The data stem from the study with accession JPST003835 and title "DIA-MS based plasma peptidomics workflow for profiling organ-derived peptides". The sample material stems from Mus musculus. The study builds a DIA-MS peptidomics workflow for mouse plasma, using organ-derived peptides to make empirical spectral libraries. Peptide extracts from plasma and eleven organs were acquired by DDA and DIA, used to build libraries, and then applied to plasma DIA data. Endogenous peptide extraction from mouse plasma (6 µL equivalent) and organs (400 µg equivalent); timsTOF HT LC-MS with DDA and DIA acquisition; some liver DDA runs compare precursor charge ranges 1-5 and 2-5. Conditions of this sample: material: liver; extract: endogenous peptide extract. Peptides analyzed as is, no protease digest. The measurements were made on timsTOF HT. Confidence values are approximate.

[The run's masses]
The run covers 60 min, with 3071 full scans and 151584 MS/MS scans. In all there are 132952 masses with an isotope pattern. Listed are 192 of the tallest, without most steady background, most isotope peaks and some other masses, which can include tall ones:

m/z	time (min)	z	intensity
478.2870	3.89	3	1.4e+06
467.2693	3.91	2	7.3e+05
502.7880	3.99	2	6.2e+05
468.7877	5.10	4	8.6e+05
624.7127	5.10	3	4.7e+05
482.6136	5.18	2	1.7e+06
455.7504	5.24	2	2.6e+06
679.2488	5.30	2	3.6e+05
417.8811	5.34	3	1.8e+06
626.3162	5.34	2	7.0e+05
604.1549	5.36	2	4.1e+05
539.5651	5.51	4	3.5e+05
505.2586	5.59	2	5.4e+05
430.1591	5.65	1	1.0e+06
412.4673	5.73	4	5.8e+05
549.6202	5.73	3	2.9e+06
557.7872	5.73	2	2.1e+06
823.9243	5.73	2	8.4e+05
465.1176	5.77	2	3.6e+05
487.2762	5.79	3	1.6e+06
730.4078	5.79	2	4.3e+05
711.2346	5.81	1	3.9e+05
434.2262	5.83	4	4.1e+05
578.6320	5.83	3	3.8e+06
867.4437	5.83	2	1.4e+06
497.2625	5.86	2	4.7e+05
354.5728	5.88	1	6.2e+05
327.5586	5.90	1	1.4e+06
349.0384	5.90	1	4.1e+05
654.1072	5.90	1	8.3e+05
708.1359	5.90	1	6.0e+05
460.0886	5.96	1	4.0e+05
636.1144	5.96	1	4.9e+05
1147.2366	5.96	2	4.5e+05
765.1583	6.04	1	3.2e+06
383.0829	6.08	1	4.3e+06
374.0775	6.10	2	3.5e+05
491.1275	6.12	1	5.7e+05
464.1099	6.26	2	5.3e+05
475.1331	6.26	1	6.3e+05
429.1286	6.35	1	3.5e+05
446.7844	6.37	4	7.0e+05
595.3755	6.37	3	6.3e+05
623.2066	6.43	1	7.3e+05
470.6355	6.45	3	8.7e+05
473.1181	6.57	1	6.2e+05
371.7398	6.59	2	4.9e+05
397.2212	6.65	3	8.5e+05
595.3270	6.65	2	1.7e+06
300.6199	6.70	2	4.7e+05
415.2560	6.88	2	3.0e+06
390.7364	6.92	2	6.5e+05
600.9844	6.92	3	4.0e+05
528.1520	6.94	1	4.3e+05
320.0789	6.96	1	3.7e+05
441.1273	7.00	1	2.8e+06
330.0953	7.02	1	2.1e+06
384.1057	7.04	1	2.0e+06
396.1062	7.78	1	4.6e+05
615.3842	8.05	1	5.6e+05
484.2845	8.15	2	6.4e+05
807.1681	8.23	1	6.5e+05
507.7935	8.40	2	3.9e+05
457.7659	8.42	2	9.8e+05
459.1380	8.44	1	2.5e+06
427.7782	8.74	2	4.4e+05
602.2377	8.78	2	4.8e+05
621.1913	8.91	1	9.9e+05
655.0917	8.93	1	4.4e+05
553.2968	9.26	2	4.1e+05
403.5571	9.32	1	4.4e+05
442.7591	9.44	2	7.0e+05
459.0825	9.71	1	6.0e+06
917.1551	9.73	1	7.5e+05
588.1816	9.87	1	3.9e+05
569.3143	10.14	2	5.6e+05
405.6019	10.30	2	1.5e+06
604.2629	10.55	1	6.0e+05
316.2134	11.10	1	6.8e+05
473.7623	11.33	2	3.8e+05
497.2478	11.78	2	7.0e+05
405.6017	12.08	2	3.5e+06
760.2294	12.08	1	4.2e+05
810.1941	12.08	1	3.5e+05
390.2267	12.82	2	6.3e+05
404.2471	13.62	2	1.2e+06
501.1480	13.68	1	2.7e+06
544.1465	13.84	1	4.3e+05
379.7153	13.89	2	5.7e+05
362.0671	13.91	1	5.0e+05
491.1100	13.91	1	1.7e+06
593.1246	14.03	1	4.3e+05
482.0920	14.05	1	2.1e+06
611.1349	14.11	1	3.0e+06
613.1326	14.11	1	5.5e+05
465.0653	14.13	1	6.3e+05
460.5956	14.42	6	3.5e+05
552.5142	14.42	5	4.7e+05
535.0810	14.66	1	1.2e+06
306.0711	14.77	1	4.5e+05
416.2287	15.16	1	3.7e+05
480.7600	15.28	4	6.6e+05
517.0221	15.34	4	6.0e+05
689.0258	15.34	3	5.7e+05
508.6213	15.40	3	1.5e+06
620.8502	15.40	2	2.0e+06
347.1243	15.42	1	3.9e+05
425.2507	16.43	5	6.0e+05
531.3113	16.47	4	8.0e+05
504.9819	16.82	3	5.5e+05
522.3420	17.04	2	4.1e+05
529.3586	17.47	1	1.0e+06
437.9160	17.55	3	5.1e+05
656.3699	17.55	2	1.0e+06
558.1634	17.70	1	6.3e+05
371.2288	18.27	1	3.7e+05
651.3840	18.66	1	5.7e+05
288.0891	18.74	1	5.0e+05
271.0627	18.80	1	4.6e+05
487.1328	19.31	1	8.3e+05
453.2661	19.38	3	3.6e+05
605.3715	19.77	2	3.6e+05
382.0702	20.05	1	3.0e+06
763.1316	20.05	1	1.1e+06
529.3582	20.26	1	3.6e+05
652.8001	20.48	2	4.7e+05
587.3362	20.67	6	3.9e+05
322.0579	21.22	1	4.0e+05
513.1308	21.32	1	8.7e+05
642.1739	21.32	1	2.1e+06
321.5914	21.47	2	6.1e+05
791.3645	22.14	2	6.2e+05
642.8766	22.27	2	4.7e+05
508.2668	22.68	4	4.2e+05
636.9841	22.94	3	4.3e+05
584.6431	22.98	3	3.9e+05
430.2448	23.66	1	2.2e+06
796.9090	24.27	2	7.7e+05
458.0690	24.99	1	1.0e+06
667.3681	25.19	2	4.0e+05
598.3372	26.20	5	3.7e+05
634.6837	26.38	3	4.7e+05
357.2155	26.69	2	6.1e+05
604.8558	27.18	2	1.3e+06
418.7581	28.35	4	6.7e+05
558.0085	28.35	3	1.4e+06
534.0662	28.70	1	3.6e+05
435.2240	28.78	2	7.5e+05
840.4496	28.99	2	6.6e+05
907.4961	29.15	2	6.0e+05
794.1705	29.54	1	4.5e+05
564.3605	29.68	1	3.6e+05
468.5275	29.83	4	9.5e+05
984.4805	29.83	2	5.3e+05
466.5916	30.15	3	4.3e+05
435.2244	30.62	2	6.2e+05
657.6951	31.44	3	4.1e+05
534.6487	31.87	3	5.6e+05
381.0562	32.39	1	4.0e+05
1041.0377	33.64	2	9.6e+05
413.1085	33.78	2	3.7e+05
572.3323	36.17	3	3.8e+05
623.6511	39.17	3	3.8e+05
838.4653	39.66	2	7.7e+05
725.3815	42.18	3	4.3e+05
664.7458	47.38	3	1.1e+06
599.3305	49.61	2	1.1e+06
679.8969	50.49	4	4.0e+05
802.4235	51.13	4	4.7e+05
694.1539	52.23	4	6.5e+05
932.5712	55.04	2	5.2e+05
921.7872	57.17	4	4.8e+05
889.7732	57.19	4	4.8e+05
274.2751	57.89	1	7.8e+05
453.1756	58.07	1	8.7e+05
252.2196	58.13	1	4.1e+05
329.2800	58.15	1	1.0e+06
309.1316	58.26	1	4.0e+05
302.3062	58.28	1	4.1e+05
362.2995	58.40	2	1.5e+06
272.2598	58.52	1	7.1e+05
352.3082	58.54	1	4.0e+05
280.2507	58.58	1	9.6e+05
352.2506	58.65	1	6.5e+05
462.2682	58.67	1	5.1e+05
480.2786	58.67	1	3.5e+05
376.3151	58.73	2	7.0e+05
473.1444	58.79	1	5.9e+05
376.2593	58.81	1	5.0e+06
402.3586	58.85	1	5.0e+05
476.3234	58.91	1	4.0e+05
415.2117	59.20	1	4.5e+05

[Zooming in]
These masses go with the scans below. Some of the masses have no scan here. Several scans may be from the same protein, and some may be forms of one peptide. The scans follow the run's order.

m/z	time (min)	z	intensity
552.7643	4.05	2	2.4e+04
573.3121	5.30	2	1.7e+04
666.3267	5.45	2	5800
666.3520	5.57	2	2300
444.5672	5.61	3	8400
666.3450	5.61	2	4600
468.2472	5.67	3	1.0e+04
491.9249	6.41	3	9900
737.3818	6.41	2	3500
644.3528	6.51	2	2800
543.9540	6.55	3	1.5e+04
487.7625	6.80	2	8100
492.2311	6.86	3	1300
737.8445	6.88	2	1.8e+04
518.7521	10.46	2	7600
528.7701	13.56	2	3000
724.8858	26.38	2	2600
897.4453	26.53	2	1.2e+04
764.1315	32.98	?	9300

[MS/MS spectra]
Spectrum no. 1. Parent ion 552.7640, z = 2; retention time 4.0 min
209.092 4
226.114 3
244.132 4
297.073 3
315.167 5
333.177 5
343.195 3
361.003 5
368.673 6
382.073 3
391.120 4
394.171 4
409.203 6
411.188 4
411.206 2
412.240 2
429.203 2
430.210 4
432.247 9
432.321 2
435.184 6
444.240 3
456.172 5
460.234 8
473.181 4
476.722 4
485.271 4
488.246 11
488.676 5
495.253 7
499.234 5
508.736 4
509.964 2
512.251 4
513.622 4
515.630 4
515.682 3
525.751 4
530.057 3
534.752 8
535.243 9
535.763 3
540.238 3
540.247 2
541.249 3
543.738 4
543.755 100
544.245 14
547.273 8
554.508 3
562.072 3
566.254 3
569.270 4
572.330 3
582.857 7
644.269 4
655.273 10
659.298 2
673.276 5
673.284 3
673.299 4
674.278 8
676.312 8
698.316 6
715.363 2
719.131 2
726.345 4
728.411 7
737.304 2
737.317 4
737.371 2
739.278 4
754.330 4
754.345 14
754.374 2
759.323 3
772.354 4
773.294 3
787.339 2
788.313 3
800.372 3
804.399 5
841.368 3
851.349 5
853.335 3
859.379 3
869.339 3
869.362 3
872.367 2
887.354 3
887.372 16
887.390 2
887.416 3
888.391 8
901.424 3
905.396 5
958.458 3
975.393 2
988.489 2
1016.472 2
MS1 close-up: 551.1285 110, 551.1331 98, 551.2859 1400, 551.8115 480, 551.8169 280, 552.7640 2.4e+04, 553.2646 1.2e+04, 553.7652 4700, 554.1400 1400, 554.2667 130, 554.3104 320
Suggested sequence: EGNKEDVDKA
Probability: 99%
Other candidates: none close
Peak annotations: {"315.167": "y3-H2O+", "333.177": "y3+", "343.195": "internal VDK", "411.206": "b4-H2O+", "429.203": "b4+", "432.247": "y4+", "435.184": "b8-H2O++", "488.246": "y9++", "499.234": "b9-H2O++", "540.238": "b5-H2O+", "543.755": "parent-H2O++", "544.245": "parent-NH3++", "547.273": "y5+", "655.273": "b6-H2O+", "659.298": "y6-NH3+", "673.276": "b6+", "676.312": "y6+", "754.330": "b7-H2O+", "772.354": "b7+", "804.399": "y7+", "859.379": "a8+", "869.362": "b8-H2O+", "887.372": "b8+", "901.424": "y8-NH3+", "958.458": "y9-NH3+"}

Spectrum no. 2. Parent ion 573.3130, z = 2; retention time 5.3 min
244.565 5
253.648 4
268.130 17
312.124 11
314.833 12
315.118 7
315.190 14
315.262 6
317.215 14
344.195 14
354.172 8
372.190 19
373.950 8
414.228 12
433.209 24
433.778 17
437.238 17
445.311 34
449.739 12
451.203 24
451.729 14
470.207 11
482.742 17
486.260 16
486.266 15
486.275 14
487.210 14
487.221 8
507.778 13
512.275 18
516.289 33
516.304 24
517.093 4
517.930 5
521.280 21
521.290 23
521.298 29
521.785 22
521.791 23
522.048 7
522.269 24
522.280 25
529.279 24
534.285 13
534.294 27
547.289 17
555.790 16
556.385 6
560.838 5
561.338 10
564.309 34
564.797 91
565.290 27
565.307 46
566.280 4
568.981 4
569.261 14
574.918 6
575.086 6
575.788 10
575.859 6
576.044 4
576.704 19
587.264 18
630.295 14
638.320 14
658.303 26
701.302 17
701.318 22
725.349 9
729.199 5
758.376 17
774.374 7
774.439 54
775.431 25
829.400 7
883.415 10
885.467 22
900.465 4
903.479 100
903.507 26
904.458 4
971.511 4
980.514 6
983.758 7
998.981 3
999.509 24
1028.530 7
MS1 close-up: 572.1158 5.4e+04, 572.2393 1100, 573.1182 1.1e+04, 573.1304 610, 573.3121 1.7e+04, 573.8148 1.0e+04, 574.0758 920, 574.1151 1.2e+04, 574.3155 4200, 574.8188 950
Suggested sequence: NKEDVDKAVK
Probability: 99%
Other candidates: none close
Peak annotations: {"317.215": "y3+", "344.195": "a3+", "354.172": "b3-H2O+", "372.190": "b3+", "445.311": "y4+", "487.210": "b4+", "507.778": "y9-NH3++", "516.289": "y9++", "564.309": "parent-H2O++", "564.797": "parent-NH3++", "569.261": "b5-NH3+", "701.318": "b6+", "774.439": "y7+", "829.400": "b7+", "883.415": "b8-NH3+", "885.467": "y8-H2O+", "903.479": "y8+", "971.511": "a9+", "999.509": "b9+"}

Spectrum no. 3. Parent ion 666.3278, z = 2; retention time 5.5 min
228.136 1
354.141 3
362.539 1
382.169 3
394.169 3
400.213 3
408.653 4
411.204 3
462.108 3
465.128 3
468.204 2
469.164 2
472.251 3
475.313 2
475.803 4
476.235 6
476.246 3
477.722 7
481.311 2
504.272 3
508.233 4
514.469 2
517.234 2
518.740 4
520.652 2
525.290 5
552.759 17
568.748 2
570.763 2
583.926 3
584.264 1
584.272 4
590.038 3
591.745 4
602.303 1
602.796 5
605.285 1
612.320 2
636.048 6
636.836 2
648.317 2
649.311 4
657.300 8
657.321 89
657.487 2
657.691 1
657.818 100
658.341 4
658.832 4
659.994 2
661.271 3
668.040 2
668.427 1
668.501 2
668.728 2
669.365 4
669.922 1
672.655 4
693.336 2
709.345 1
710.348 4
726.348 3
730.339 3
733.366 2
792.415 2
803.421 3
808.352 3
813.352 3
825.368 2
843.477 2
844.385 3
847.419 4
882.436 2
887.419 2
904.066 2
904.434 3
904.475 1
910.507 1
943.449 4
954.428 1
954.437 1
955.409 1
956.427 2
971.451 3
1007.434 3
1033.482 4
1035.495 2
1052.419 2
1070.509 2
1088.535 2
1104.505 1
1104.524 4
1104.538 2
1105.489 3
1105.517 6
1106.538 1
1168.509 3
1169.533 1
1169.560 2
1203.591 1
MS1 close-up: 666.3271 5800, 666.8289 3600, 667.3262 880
Suggested sequence: QVAEGNKEDVDK
Probability: 99%
Other candidates: none close
Peak annotations: {"228.136": "b2+", "468.204": "b5-NH3+", "476.235": "y4+", "508.233": "y9-H2O++", "517.234": "y9++", "552.759": "y10++", "584.264": "b11-H2O++", "602.303": "y11++", "605.285": "y5+", "657.321": "parent-H2O++", "657.818": "parent-NH3++", "710.348": "b7-NH3+", "733.366": "y6+", "847.419": "y7+", "887.419": "y8-NH3+", "904.434": "y8+", "943.449": "a9+", "954.428": "b9-NH3+", "971.451": "b9+", "1033.482": "y9+", "1070.509": "b10+", "1104.524": "y10+", "1168.509": "b11-NH3+", "1203.591": "y11+"}

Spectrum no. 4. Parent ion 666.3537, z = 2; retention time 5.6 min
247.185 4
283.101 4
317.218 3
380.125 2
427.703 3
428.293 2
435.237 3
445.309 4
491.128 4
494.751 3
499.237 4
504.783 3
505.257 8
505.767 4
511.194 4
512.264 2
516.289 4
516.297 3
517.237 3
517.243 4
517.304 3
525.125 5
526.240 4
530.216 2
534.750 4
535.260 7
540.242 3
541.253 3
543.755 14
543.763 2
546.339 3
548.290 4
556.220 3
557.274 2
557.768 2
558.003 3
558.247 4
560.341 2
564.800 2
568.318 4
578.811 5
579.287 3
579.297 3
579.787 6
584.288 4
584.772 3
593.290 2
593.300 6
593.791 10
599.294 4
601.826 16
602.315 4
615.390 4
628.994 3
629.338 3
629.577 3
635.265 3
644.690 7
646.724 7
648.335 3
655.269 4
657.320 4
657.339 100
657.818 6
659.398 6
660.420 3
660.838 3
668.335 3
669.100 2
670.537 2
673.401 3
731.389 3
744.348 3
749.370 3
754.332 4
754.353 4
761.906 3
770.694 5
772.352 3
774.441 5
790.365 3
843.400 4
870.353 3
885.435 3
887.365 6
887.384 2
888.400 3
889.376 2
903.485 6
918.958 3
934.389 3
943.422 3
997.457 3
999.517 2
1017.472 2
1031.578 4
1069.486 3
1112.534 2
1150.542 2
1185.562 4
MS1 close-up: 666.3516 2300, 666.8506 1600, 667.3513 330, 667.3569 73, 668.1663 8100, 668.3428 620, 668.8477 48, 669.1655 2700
Against scan 2, this peptide measures about 186.08 Da heavier. Shared peaks include scan 2's y3+, y4+, y7+, y8+ and y9++.
Suggested sequence: EGNKEDVDKAVK
Probability: 90%
Other candidates: none close
Peak annotations: {"283.101": "b3-H2O+", "317.218": "y3+", "428.293": "y4-NH3+", "445.309": "y4+", "499.237": "b9-H2O++", "516.289": "y9++", "534.750": "b10-H2O++", "540.242": "b5-H2O+", "543.755": "b10++", "558.247": "b5+", "560.341": "y5+", "564.800": "y10-NH3++", "584.288": "b11-H2O++", "584.772": "b11-NH3++", "593.290": "b11++", "593.300": "y11-NH3++", "601.826": "y11++", "655.269": "b6-H2O+", "657.339": "parent-H2O++", "657.818": "parent-NH3++", "659.398": "y6+", "744.348": "a7+", "754.332": "b7-H2O+", "772.352": "b7+", "774.441": "y7+", "870.353": "b8-NH3+", "887.365": "b8+", "903.485": "y8+", "997.457": "b9-H2O+", "1031.578": "y9+", "1069.486": "b10-NH3+", "1185.562": "b11+"}

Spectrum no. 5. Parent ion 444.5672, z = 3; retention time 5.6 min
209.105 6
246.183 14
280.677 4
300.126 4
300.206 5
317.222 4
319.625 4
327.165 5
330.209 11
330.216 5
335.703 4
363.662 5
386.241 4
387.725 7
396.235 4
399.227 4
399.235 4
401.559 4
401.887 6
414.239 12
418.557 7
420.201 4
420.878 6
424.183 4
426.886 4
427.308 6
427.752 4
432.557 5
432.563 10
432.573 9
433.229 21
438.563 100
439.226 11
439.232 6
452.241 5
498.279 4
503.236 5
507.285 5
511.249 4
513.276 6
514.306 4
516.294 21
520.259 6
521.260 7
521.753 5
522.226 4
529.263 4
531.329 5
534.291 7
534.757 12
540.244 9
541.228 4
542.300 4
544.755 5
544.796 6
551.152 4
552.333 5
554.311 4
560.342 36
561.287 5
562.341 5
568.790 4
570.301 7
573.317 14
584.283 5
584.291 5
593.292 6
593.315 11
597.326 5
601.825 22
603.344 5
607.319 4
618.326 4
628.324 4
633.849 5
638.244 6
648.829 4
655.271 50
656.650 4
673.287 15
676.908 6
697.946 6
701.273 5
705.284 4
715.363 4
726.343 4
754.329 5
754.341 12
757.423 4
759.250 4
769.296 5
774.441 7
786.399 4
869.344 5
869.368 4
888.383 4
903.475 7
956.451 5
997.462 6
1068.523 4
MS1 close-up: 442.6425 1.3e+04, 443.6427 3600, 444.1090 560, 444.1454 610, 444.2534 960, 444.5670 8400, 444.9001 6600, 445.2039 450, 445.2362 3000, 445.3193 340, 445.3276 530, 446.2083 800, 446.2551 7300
The same neutral mass as scan 4, at another charge and at about the same time. The peaks in common include that scan's b11++, y3+, y5+, y7+, y8+, y9++ and y11++.
Suggested sequence: EGNKEDVDKAVK
Probability: 99%
Other candidates: none close
Peak annotations: {"246.183": "y2+", "280.677": "y5++", "317.222": "y3+", "330.209": "y6++", "387.725": "y7++", "414.239": "internal VDKA", "427.308": "y4-H2O+", "438.563": "parent-H2O+++", "452.241": "y8++", "507.285": "y9-H2O++", "516.294": "y9++", "534.757": "b10-H2O++", "540.244": "b5-H2O+", "541.228": "b5-NH3+", "560.342": "y5+", "573.317": "y10++", "584.283": "b11-H2O++", "593.292": "b11++", "593.315": "y11-NH3++", "601.825": "y11++", "655.271": "b6-H2O+", "673.287": "b6+", "754.341": "b7-H2O+", "757.423": "y7-NH3+", "774.441": "y7+", "869.368": "b8-H2O+", "903.475": "y8+", "997.462": "b9-H2O+", "1068.523": "b10-H2O+"}

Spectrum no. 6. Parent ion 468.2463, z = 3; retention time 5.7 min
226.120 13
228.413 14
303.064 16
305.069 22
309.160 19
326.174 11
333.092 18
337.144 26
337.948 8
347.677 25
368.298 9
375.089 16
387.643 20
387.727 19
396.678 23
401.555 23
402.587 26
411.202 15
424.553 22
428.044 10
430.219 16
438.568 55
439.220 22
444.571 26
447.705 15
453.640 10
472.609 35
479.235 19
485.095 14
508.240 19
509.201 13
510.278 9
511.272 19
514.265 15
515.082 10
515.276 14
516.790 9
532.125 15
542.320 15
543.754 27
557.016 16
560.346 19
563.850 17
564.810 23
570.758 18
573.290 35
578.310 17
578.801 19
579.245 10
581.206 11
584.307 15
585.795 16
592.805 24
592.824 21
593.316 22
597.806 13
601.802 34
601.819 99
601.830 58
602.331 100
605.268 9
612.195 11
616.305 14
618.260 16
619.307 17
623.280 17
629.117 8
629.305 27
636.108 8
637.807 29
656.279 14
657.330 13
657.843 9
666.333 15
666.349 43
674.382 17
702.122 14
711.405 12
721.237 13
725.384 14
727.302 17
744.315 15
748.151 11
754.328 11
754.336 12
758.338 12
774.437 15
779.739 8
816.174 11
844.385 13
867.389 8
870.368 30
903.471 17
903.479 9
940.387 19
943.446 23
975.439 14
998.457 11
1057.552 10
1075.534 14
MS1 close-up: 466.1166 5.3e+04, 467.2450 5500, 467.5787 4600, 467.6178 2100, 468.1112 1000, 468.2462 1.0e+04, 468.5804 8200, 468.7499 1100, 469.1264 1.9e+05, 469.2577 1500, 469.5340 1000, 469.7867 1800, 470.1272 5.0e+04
Against scan 4, this peptide measures about 71.02 Da heavier. The peaks in common include that scan's y5+, y7+, y8+ and y11++.
Suggested sequence: AEGNKEDVDKAVK
Probability: 99%
Other candidates: none close
Peak annotations: {"387.727": "y7++", "542.320": "y5-H2O+", "543.754": "b10++", "560.346": "y5+", "570.758": "b11-NH3++", "592.824": "y11-H2O++", "593.316": "y11-NH3++", "601.819": "y11++", "657.330": "y12-H2O++", "657.843": "y12-NH3++", "666.349": "y12++", "727.302": "b7-NH3+", "744.315": "b7+", "774.437": "y7+", "903.479": "y8+", "940.387": "b9-H2O+"}

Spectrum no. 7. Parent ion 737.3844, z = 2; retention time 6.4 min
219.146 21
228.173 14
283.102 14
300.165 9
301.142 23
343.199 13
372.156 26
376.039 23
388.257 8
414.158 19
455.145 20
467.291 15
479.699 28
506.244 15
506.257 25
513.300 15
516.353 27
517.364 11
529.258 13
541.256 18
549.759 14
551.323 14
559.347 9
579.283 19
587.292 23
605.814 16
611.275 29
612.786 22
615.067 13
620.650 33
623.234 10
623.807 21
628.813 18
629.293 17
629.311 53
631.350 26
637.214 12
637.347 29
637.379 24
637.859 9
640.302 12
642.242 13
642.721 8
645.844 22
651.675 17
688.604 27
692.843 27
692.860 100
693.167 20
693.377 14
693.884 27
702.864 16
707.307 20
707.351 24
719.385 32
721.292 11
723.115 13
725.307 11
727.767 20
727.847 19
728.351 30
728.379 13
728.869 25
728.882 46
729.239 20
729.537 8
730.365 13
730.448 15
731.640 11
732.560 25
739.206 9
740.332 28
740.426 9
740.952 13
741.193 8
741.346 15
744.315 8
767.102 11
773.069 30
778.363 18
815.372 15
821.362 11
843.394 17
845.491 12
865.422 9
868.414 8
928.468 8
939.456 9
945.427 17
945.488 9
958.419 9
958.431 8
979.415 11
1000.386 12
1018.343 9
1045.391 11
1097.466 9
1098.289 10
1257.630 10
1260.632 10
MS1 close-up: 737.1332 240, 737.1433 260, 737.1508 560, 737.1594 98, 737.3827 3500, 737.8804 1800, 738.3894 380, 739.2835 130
Against scan 6, the neutral mass is about 71.04 Da heavier. Recurring here: scan 6's b7+. Shifted by that mass, divided by the ion's charge: that scan's b10++ to 579.283 (b11++ here), y7+ to 845.491 (y8+ here), y11++ to 637.347 (y12++ here).
Suggested sequence: AEGNKEDVDKAVKA
Probability: 99%
Other candidates: none close
Peak annotations: {"343.199": "internal VDK", "372.156": "b4+", "388.257": "y4+", "516.353": "y5+", "579.283": "b11++", "611.275": "b6-H2O+", "628.813": "b12++", "629.293": "b6+", "637.347": "y12++", "692.860": "b13++", "728.379": "parent-H2O++", "728.869": "parent-NH3++", "730.448": "y7+", "744.315": "b7+", "843.394": "b8+", "845.491": "y8+", "958.419": "b9+"}

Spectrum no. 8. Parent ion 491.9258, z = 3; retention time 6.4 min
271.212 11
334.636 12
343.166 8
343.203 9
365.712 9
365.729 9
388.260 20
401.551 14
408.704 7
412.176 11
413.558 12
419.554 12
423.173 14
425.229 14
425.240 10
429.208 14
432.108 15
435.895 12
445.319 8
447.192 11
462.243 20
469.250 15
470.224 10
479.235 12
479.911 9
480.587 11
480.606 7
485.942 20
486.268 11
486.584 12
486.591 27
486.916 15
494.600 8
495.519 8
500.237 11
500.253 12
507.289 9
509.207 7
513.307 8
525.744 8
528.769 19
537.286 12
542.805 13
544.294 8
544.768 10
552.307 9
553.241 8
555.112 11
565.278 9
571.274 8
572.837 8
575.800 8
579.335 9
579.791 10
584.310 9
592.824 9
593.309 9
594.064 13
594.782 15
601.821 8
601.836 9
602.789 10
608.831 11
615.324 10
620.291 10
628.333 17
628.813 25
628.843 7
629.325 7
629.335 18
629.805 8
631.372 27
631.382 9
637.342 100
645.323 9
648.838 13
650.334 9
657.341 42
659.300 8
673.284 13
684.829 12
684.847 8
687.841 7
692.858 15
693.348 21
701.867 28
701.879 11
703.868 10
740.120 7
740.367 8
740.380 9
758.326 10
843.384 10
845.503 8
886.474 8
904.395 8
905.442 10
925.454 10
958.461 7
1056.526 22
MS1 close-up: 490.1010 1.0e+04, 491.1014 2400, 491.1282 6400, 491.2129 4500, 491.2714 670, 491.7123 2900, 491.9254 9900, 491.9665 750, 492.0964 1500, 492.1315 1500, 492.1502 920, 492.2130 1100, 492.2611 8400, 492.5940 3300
The same neutral mass as scan 7, at another charge and at about the same time. Recurring here: that scan's b8+, b12++, b13++, y4+ and y12++.
Suggested sequence: AEGNKEDVDKAVKA
Probability: 99%
Other candidates: none close
Peak annotations: {"343.203": "internal VDK", "365.729": "y7++", "388.260": "y4+", "425.229": "y12+++", "500.253": "b5+", "542.805": "y10-H2O++", "608.831": "y11++", "620.291": "b12-NH3++", "628.333": "y12-H2O++", "628.813": "b12++", "628.843": "y12-NH3++", "631.382": "y6+", "637.342": "y12++", "692.858": "b13++", "693.348": "y13-NH3++", "701.867": "y13++", "843.384": "b8+"}

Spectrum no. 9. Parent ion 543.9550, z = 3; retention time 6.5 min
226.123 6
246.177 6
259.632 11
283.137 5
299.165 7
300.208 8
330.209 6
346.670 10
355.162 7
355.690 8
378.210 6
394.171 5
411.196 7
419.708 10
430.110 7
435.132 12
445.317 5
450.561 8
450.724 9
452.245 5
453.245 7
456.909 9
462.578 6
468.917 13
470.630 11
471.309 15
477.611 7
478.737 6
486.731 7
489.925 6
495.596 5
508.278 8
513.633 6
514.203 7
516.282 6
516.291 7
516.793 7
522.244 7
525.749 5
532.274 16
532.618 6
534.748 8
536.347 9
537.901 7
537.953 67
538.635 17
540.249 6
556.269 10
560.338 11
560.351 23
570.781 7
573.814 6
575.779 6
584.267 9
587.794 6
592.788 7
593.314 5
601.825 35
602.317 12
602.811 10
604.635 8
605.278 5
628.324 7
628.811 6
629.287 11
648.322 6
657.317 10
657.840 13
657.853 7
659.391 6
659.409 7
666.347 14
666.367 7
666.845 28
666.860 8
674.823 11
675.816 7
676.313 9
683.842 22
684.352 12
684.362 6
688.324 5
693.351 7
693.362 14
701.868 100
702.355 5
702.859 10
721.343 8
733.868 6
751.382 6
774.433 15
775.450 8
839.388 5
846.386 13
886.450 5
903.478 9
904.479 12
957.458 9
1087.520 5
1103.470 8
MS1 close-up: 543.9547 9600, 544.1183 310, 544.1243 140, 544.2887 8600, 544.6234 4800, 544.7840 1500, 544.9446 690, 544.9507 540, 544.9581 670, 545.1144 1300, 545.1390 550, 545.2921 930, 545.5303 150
Relative to scan 6, this peptide measures about 227.13 Da heavier. The peaks in common include scan 6's y5+, y7+, y8+, y11++ and y12++. Moved by the same mass, divided by the ion's charge: that scan's b10++ to 657.317 (b12++ here).
Suggested sequence: QVAEGNKEDVDKAVK
Probability: 99%
Other candidates: none close
Peak annotations: {"246.177": "y2+", "299.165": "b3+", "330.209": "y6++", "411.196": "b4-NH3+", "419.708": "b8-H2O++", "445.317": "y4+", "452.245": "y8++", "516.291": "y9++", "516.793": "y9++ isotope", "537.953": "parent-H2O+++", "560.338": "y5+", "584.267": "b11-H2O++", "593.314": "y11-NH3++", "601.825": "y11++", "648.322": "b12-H2O++", "657.317": "b12++", "657.840": "y12-NH3++", "659.409": "y6+", "666.347": "y12++", "683.842": "b13-H2O++", "693.351": "y13-NH3++", "701.868": "y13++", "733.868": "b14-NH3++", "751.382": "y14++", "774.433": "y7+", "839.388": "b8-NH3+", "886.450": "y8-NH3+", "903.478": "y8+"}

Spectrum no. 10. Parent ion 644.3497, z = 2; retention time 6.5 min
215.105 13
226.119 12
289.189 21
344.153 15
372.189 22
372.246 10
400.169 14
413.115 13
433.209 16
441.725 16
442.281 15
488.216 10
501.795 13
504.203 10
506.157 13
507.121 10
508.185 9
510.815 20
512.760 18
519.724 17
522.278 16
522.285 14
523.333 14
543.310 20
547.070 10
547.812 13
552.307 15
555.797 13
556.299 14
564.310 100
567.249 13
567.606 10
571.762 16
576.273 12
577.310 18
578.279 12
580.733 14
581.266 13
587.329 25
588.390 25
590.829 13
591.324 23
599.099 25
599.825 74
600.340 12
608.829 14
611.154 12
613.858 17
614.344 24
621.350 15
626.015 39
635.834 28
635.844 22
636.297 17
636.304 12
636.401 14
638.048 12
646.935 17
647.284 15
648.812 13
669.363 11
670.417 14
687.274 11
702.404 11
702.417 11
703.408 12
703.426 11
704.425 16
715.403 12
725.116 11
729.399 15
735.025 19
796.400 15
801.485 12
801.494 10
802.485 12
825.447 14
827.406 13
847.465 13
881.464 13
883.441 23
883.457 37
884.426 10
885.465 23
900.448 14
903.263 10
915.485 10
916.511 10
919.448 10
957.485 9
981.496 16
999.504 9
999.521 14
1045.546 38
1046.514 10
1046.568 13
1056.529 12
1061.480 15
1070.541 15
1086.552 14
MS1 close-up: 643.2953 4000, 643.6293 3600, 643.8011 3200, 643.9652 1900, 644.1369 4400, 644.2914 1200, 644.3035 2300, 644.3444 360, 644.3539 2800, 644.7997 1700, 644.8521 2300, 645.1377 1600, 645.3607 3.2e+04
Against scan 2, the neutral mass is about 142.07 Da heavier. The peaks in common include that scan's b3+ and b9+. Moved by the same mass, divided by the ion's charge: that scan's y7+ to 916.511 (y9+ here), y8+ to 1045.546 (y10+ here), y9++ to 587.329 (y11++ here).
Suggested sequence: NKEDVDKAVKAA
Probability: 99%
Other candidates: none close
Peak annotations: {"226.119": "b2-NH3+", "289.189": "y3+", "372.189": "b3+", "441.725": "b8-H2O++", "555.797": "b10-NH3++", "556.299": "b10-NH3++ isotope", "564.310": "b10++", "587.329": "y11++", "590.829": "b11-H2O++", "599.825": "b11++", "635.834": "parent-NH3++", "702.417": "y7+", "801.485": "y8+", "802.485": "y8+ isotope", "900.448": "b8+", "916.511": "y9+", "981.496": "b9-H2O+", "999.504": "b9+", "1045.546": "y10+"}

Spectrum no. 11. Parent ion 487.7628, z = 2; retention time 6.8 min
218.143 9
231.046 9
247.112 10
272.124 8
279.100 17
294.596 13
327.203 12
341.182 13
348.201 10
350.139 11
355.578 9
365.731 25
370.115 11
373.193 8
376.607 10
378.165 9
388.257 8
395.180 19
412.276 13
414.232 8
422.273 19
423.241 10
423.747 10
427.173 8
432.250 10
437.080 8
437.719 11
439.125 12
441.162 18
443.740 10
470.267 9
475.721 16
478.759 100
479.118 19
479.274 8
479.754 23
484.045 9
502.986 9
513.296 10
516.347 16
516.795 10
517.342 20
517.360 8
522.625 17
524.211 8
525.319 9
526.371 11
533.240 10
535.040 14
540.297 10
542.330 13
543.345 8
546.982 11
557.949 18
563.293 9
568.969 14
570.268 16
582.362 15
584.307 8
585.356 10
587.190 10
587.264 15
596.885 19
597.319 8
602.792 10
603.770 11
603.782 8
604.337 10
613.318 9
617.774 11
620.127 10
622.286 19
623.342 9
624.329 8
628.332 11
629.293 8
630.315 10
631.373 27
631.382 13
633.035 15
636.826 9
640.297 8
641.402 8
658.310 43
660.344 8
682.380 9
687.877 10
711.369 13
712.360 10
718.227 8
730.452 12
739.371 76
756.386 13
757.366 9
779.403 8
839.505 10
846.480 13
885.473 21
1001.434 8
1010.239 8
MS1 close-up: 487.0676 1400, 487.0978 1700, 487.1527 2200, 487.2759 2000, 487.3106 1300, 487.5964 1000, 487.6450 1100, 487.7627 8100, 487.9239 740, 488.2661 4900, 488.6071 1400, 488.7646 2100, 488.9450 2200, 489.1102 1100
Relative to scan 7, this peptide measures about 499.24 Da lighter. Shared peaks include scan 7's y4+, y5+ and y7+.
Suggested sequence: EDVDKAVKA
Probability: 99%
Other candidates: none close
Peak annotations: {"365.731": "y7++", "388.257": "y4+", "414.232": "y8-H2O++", "423.241": "y8++", "423.747": "y8++ isotope", "441.162": "b4-H2O+", "478.759": "parent-H2O++", "516.347": "y5+", "587.264": "b5+", "630.315": "a6+", "631.373": "y6+", "640.297": "b6-H2O+", "658.310": "b6+", "730.452": "y7+", "739.371": "b7-H2O+", "757.366": "b7+", "885.473": "b8+"}

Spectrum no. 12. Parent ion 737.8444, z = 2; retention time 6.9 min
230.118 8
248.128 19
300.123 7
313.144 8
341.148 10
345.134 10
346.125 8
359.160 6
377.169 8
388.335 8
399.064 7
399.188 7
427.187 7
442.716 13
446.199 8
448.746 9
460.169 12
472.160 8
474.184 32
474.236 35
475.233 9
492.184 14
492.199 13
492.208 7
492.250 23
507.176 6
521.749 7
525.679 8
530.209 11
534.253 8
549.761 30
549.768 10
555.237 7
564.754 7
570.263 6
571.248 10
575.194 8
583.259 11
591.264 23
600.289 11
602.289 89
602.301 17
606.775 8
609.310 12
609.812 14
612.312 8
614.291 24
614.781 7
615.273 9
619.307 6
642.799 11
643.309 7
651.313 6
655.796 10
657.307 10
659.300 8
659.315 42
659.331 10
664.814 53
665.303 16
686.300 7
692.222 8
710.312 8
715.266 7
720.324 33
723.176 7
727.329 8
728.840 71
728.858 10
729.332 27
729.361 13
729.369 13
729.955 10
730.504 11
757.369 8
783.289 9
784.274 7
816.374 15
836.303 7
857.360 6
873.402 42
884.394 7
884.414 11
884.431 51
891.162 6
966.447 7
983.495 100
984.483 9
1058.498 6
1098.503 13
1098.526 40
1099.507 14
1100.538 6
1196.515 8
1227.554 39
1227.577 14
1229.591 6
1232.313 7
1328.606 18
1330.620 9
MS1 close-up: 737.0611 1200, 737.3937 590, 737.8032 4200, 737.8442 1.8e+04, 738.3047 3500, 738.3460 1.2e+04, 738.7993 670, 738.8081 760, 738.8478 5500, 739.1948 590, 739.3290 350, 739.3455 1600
Suggested sequence: SRTEQGPQVDETQ
Probability: 99%
Other candidates: none close
Peak annotations: {"230.118": "y2-H2O+", "248.128": "y2+", "346.125": "internal DET", "359.160": "y3-H2O+", "377.169": "y3+", "442.716": "b8++", "474.184": "y4-H2O+", "474.236": "b4+", "492.199": "y4+", "492.250": "b9++", "549.761": "b10++", "591.264": "y5+", "602.289": "b5+", "614.291": "b11++", "655.796": "b12-H2O++", "659.315": "b6+", "664.814": "b12++", "728.840": "parent-H2O++", "729.332": "parent-NH3++", "816.374": "y7+", "873.402": "y8+", "884.414": "b8+", "966.447": "b9-NH3+", "983.495": "b9+", "1098.526": "b10+", "1227.554": "b11+", "1328.606": "b12+"}

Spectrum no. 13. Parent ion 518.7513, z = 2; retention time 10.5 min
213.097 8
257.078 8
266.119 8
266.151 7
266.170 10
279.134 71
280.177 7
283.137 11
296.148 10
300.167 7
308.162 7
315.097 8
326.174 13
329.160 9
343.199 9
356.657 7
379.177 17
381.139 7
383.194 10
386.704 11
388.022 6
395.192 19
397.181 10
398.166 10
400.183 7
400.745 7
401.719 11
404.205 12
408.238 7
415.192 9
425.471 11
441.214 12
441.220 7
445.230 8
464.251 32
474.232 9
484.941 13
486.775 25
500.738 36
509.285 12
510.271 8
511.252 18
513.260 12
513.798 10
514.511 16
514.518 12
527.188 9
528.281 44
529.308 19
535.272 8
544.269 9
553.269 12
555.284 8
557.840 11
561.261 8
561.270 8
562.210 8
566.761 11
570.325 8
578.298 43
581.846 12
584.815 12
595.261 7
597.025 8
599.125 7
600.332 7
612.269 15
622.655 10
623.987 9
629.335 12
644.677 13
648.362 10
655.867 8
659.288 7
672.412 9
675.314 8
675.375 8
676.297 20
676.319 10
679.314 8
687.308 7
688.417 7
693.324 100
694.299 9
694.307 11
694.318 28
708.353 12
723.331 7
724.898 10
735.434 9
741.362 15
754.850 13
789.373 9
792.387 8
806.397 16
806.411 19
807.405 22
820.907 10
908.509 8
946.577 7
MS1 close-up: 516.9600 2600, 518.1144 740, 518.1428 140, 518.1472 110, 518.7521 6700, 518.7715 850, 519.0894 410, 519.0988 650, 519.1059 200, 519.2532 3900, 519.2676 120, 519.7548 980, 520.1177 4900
Suggested sequence: ETLDNGKPY
Probability: 99%
Other candidates: none close
Peak annotations: {"279.134": "y2+", "300.167": "internal NGK", "326.174": "b3-H2O+", "395.192": "y7-NH3++", "400.183": "internal LDNG", "445.230": "y8-H2O++", "464.251": "y4+", "561.270": "y5-NH3+", "578.298": "y5+", "612.269": "b6-H2O+", "675.314": "y6-H2O+", "676.297": "y6-NH3+", "693.324": "y6+", "789.373": "y7-NH3+", "806.411": "y7+"}

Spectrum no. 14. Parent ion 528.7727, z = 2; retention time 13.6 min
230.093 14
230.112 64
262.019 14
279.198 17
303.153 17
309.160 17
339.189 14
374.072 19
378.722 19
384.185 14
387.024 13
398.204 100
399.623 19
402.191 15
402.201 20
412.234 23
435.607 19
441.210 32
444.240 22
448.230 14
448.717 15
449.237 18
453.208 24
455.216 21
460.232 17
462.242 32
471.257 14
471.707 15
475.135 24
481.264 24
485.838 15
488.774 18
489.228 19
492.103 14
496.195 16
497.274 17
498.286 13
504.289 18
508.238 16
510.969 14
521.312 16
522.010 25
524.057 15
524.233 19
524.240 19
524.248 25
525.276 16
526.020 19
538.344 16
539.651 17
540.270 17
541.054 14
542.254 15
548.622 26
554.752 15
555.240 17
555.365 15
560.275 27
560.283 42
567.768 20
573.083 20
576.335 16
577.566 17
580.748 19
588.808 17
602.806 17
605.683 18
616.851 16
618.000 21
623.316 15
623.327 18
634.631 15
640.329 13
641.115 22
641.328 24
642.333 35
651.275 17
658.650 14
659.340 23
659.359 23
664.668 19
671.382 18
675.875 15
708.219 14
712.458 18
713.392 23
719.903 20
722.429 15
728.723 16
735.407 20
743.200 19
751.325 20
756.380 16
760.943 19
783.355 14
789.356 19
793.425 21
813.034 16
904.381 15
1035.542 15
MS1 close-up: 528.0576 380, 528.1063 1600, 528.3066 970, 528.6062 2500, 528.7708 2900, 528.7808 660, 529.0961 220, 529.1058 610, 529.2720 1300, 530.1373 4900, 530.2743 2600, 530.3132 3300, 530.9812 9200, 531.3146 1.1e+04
Suggested sequence: SAAATSAVPAPN
Probability: 99%
Other candidates: none close
Peak annotations: {"230.112": "b3+", "384.185": "b5-H2O+", "398.204": "y4+", "402.201": "b5+", "489.228": "b6+", "497.274": "y5+", "542.254": "b7-H2O+", "560.275": "b7+", "641.328": "b8-H2O+", "659.340": "b8+", "756.380": "b9+"}

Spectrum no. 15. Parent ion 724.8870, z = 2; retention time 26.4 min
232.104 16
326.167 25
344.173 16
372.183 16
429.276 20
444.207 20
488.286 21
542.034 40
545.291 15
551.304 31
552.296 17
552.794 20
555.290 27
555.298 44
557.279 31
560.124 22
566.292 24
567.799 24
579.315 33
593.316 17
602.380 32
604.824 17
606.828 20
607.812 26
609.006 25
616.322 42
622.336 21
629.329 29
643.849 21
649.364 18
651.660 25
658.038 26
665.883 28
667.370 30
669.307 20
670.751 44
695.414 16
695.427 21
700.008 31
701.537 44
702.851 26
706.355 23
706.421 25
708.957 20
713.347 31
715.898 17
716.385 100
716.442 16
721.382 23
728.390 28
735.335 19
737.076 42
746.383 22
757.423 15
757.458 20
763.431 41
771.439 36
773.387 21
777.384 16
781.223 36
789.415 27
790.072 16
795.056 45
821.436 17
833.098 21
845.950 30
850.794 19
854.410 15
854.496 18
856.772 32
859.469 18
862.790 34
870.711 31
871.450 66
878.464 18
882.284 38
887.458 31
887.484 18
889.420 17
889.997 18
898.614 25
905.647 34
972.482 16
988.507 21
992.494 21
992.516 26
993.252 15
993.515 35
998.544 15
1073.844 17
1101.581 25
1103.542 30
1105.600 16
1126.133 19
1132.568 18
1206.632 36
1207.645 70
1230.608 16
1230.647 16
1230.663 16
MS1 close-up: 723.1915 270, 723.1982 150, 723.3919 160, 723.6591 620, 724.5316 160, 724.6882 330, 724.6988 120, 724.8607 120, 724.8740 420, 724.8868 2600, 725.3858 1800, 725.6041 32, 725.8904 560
Suggested sequence: LETLDNGKPYVIS
Probability: 99%
Other candidates: none close
Peak annotations: {"326.167": "b3-H2O+", "557.279": "b10-H2O++", "566.292": "b10++", "606.828": "b11-H2O++", "669.307": "b6-NH3+", "706.421": "y6+", "716.385": "parent-NH3++", "763.431": "y7+", "854.410": "b8-NH3+", "859.469": "y8-H2O+", "871.450": "b8+", "992.494": "y9+", "1105.600": "y10+", "1206.632": "y11+", "1230.647": "b11+"}

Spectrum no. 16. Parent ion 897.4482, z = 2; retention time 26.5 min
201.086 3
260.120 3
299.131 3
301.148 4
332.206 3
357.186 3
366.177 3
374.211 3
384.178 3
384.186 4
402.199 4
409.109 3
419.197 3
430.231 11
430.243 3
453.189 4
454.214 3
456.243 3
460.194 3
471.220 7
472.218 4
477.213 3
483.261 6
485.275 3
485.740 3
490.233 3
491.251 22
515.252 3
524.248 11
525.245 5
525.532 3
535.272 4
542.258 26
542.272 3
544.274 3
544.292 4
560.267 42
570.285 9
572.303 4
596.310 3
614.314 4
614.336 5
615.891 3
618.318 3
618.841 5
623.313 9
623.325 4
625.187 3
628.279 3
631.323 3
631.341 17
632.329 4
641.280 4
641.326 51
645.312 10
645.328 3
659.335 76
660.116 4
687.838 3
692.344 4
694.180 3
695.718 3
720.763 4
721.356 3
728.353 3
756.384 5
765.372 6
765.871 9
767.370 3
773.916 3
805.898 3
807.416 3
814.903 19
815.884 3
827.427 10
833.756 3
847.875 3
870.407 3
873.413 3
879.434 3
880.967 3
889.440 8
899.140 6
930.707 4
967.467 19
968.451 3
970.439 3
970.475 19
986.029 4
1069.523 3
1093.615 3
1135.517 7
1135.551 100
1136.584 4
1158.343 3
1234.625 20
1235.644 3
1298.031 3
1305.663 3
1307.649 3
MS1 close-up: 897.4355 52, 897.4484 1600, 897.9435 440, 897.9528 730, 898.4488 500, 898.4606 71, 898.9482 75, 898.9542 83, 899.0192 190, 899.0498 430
Compared with scan 14, this peptide measures about 737.35 Da heavier. Recurring here: scan 14's b5+, b7+, b8+ and b9+. Moved by the same mass: that scan's y4+ to 1135.551 (y10+ here), y5+ to 1234.625 (y11+ here).
Suggested sequence: SAAATSAVPAPNHQPEVF
Probability: 99%
Other candidates: none close
Peak annotations: {"301.148": "b4+", "384.186": "b5-H2O+", "402.199": "b5+", "471.220": "b6-H2O+", "491.251": "y4+", "542.258": "b7-H2O+", "560.267": "b7+", "631.341": "a8+", "641.326": "b8-H2O+", "645.312": "internal PAPNHQ", "659.335": "b8+", "687.838": "y13-H2O++", "692.344": "b15-NH3++", "756.384": "b9+", "765.372": "b16++", "765.871": "b16++ isotope", "805.898": "b17-H2O++", "814.903": "b17++", "827.427": "b10+", "870.407": "y7+", "967.467": "y8+", "1135.551": "y10+", "1234.625": "y11+", "1305.663": "y12+"}

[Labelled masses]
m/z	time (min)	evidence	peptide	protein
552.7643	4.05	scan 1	EGNKEDVDKA	Aldh2
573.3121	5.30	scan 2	NKEDVDKAVK	Aldh2
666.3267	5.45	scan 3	QVAEGNKEDVDK	Aldh2
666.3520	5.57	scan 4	EGNKEDVDKAVK	Aldh2
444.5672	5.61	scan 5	EGNKEDVDKAVK	Aldh2
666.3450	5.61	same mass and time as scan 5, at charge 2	EGNKEDVDKAVK	Aldh2
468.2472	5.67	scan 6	AEGNKEDVDKAVK	Aldh2
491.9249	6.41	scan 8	AEGNKEDVDKAVKA	Aldh2
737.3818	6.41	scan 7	AEGNKEDVDKAVKA	Aldh2
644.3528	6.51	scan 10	NKEDVDKAVKAA	Aldh2
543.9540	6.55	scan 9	QVAEGNKEDVDKAVK	Aldh2
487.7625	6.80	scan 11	EDVDKAVKA	Aldh2
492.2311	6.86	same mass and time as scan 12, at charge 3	SRTEQGPQVDETQ	Aldh2
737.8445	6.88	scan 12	SRTEQGPQVDETQ	Aldh2
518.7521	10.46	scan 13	ETLDNGKPY	Aldh2
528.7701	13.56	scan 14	SAAATSAVPAPN	Aldh2
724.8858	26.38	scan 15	LETLDNGKPYVIS	Aldh2
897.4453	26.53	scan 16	SAAATSAVPAPNHQPEVF	Aldh2
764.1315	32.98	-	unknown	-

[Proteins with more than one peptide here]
- Scans 1, 2, 3, 4, 5, 6, 7, 8, 9, 10, 11, 12, 13, 14, 15 and 16: 14 peptides of Aldehyde dehydrogenase, mitochondrial (Aldh2, P47738). These scans cover residues 20-37, 69-85, 124-136 and 356-368 of its 519 residues.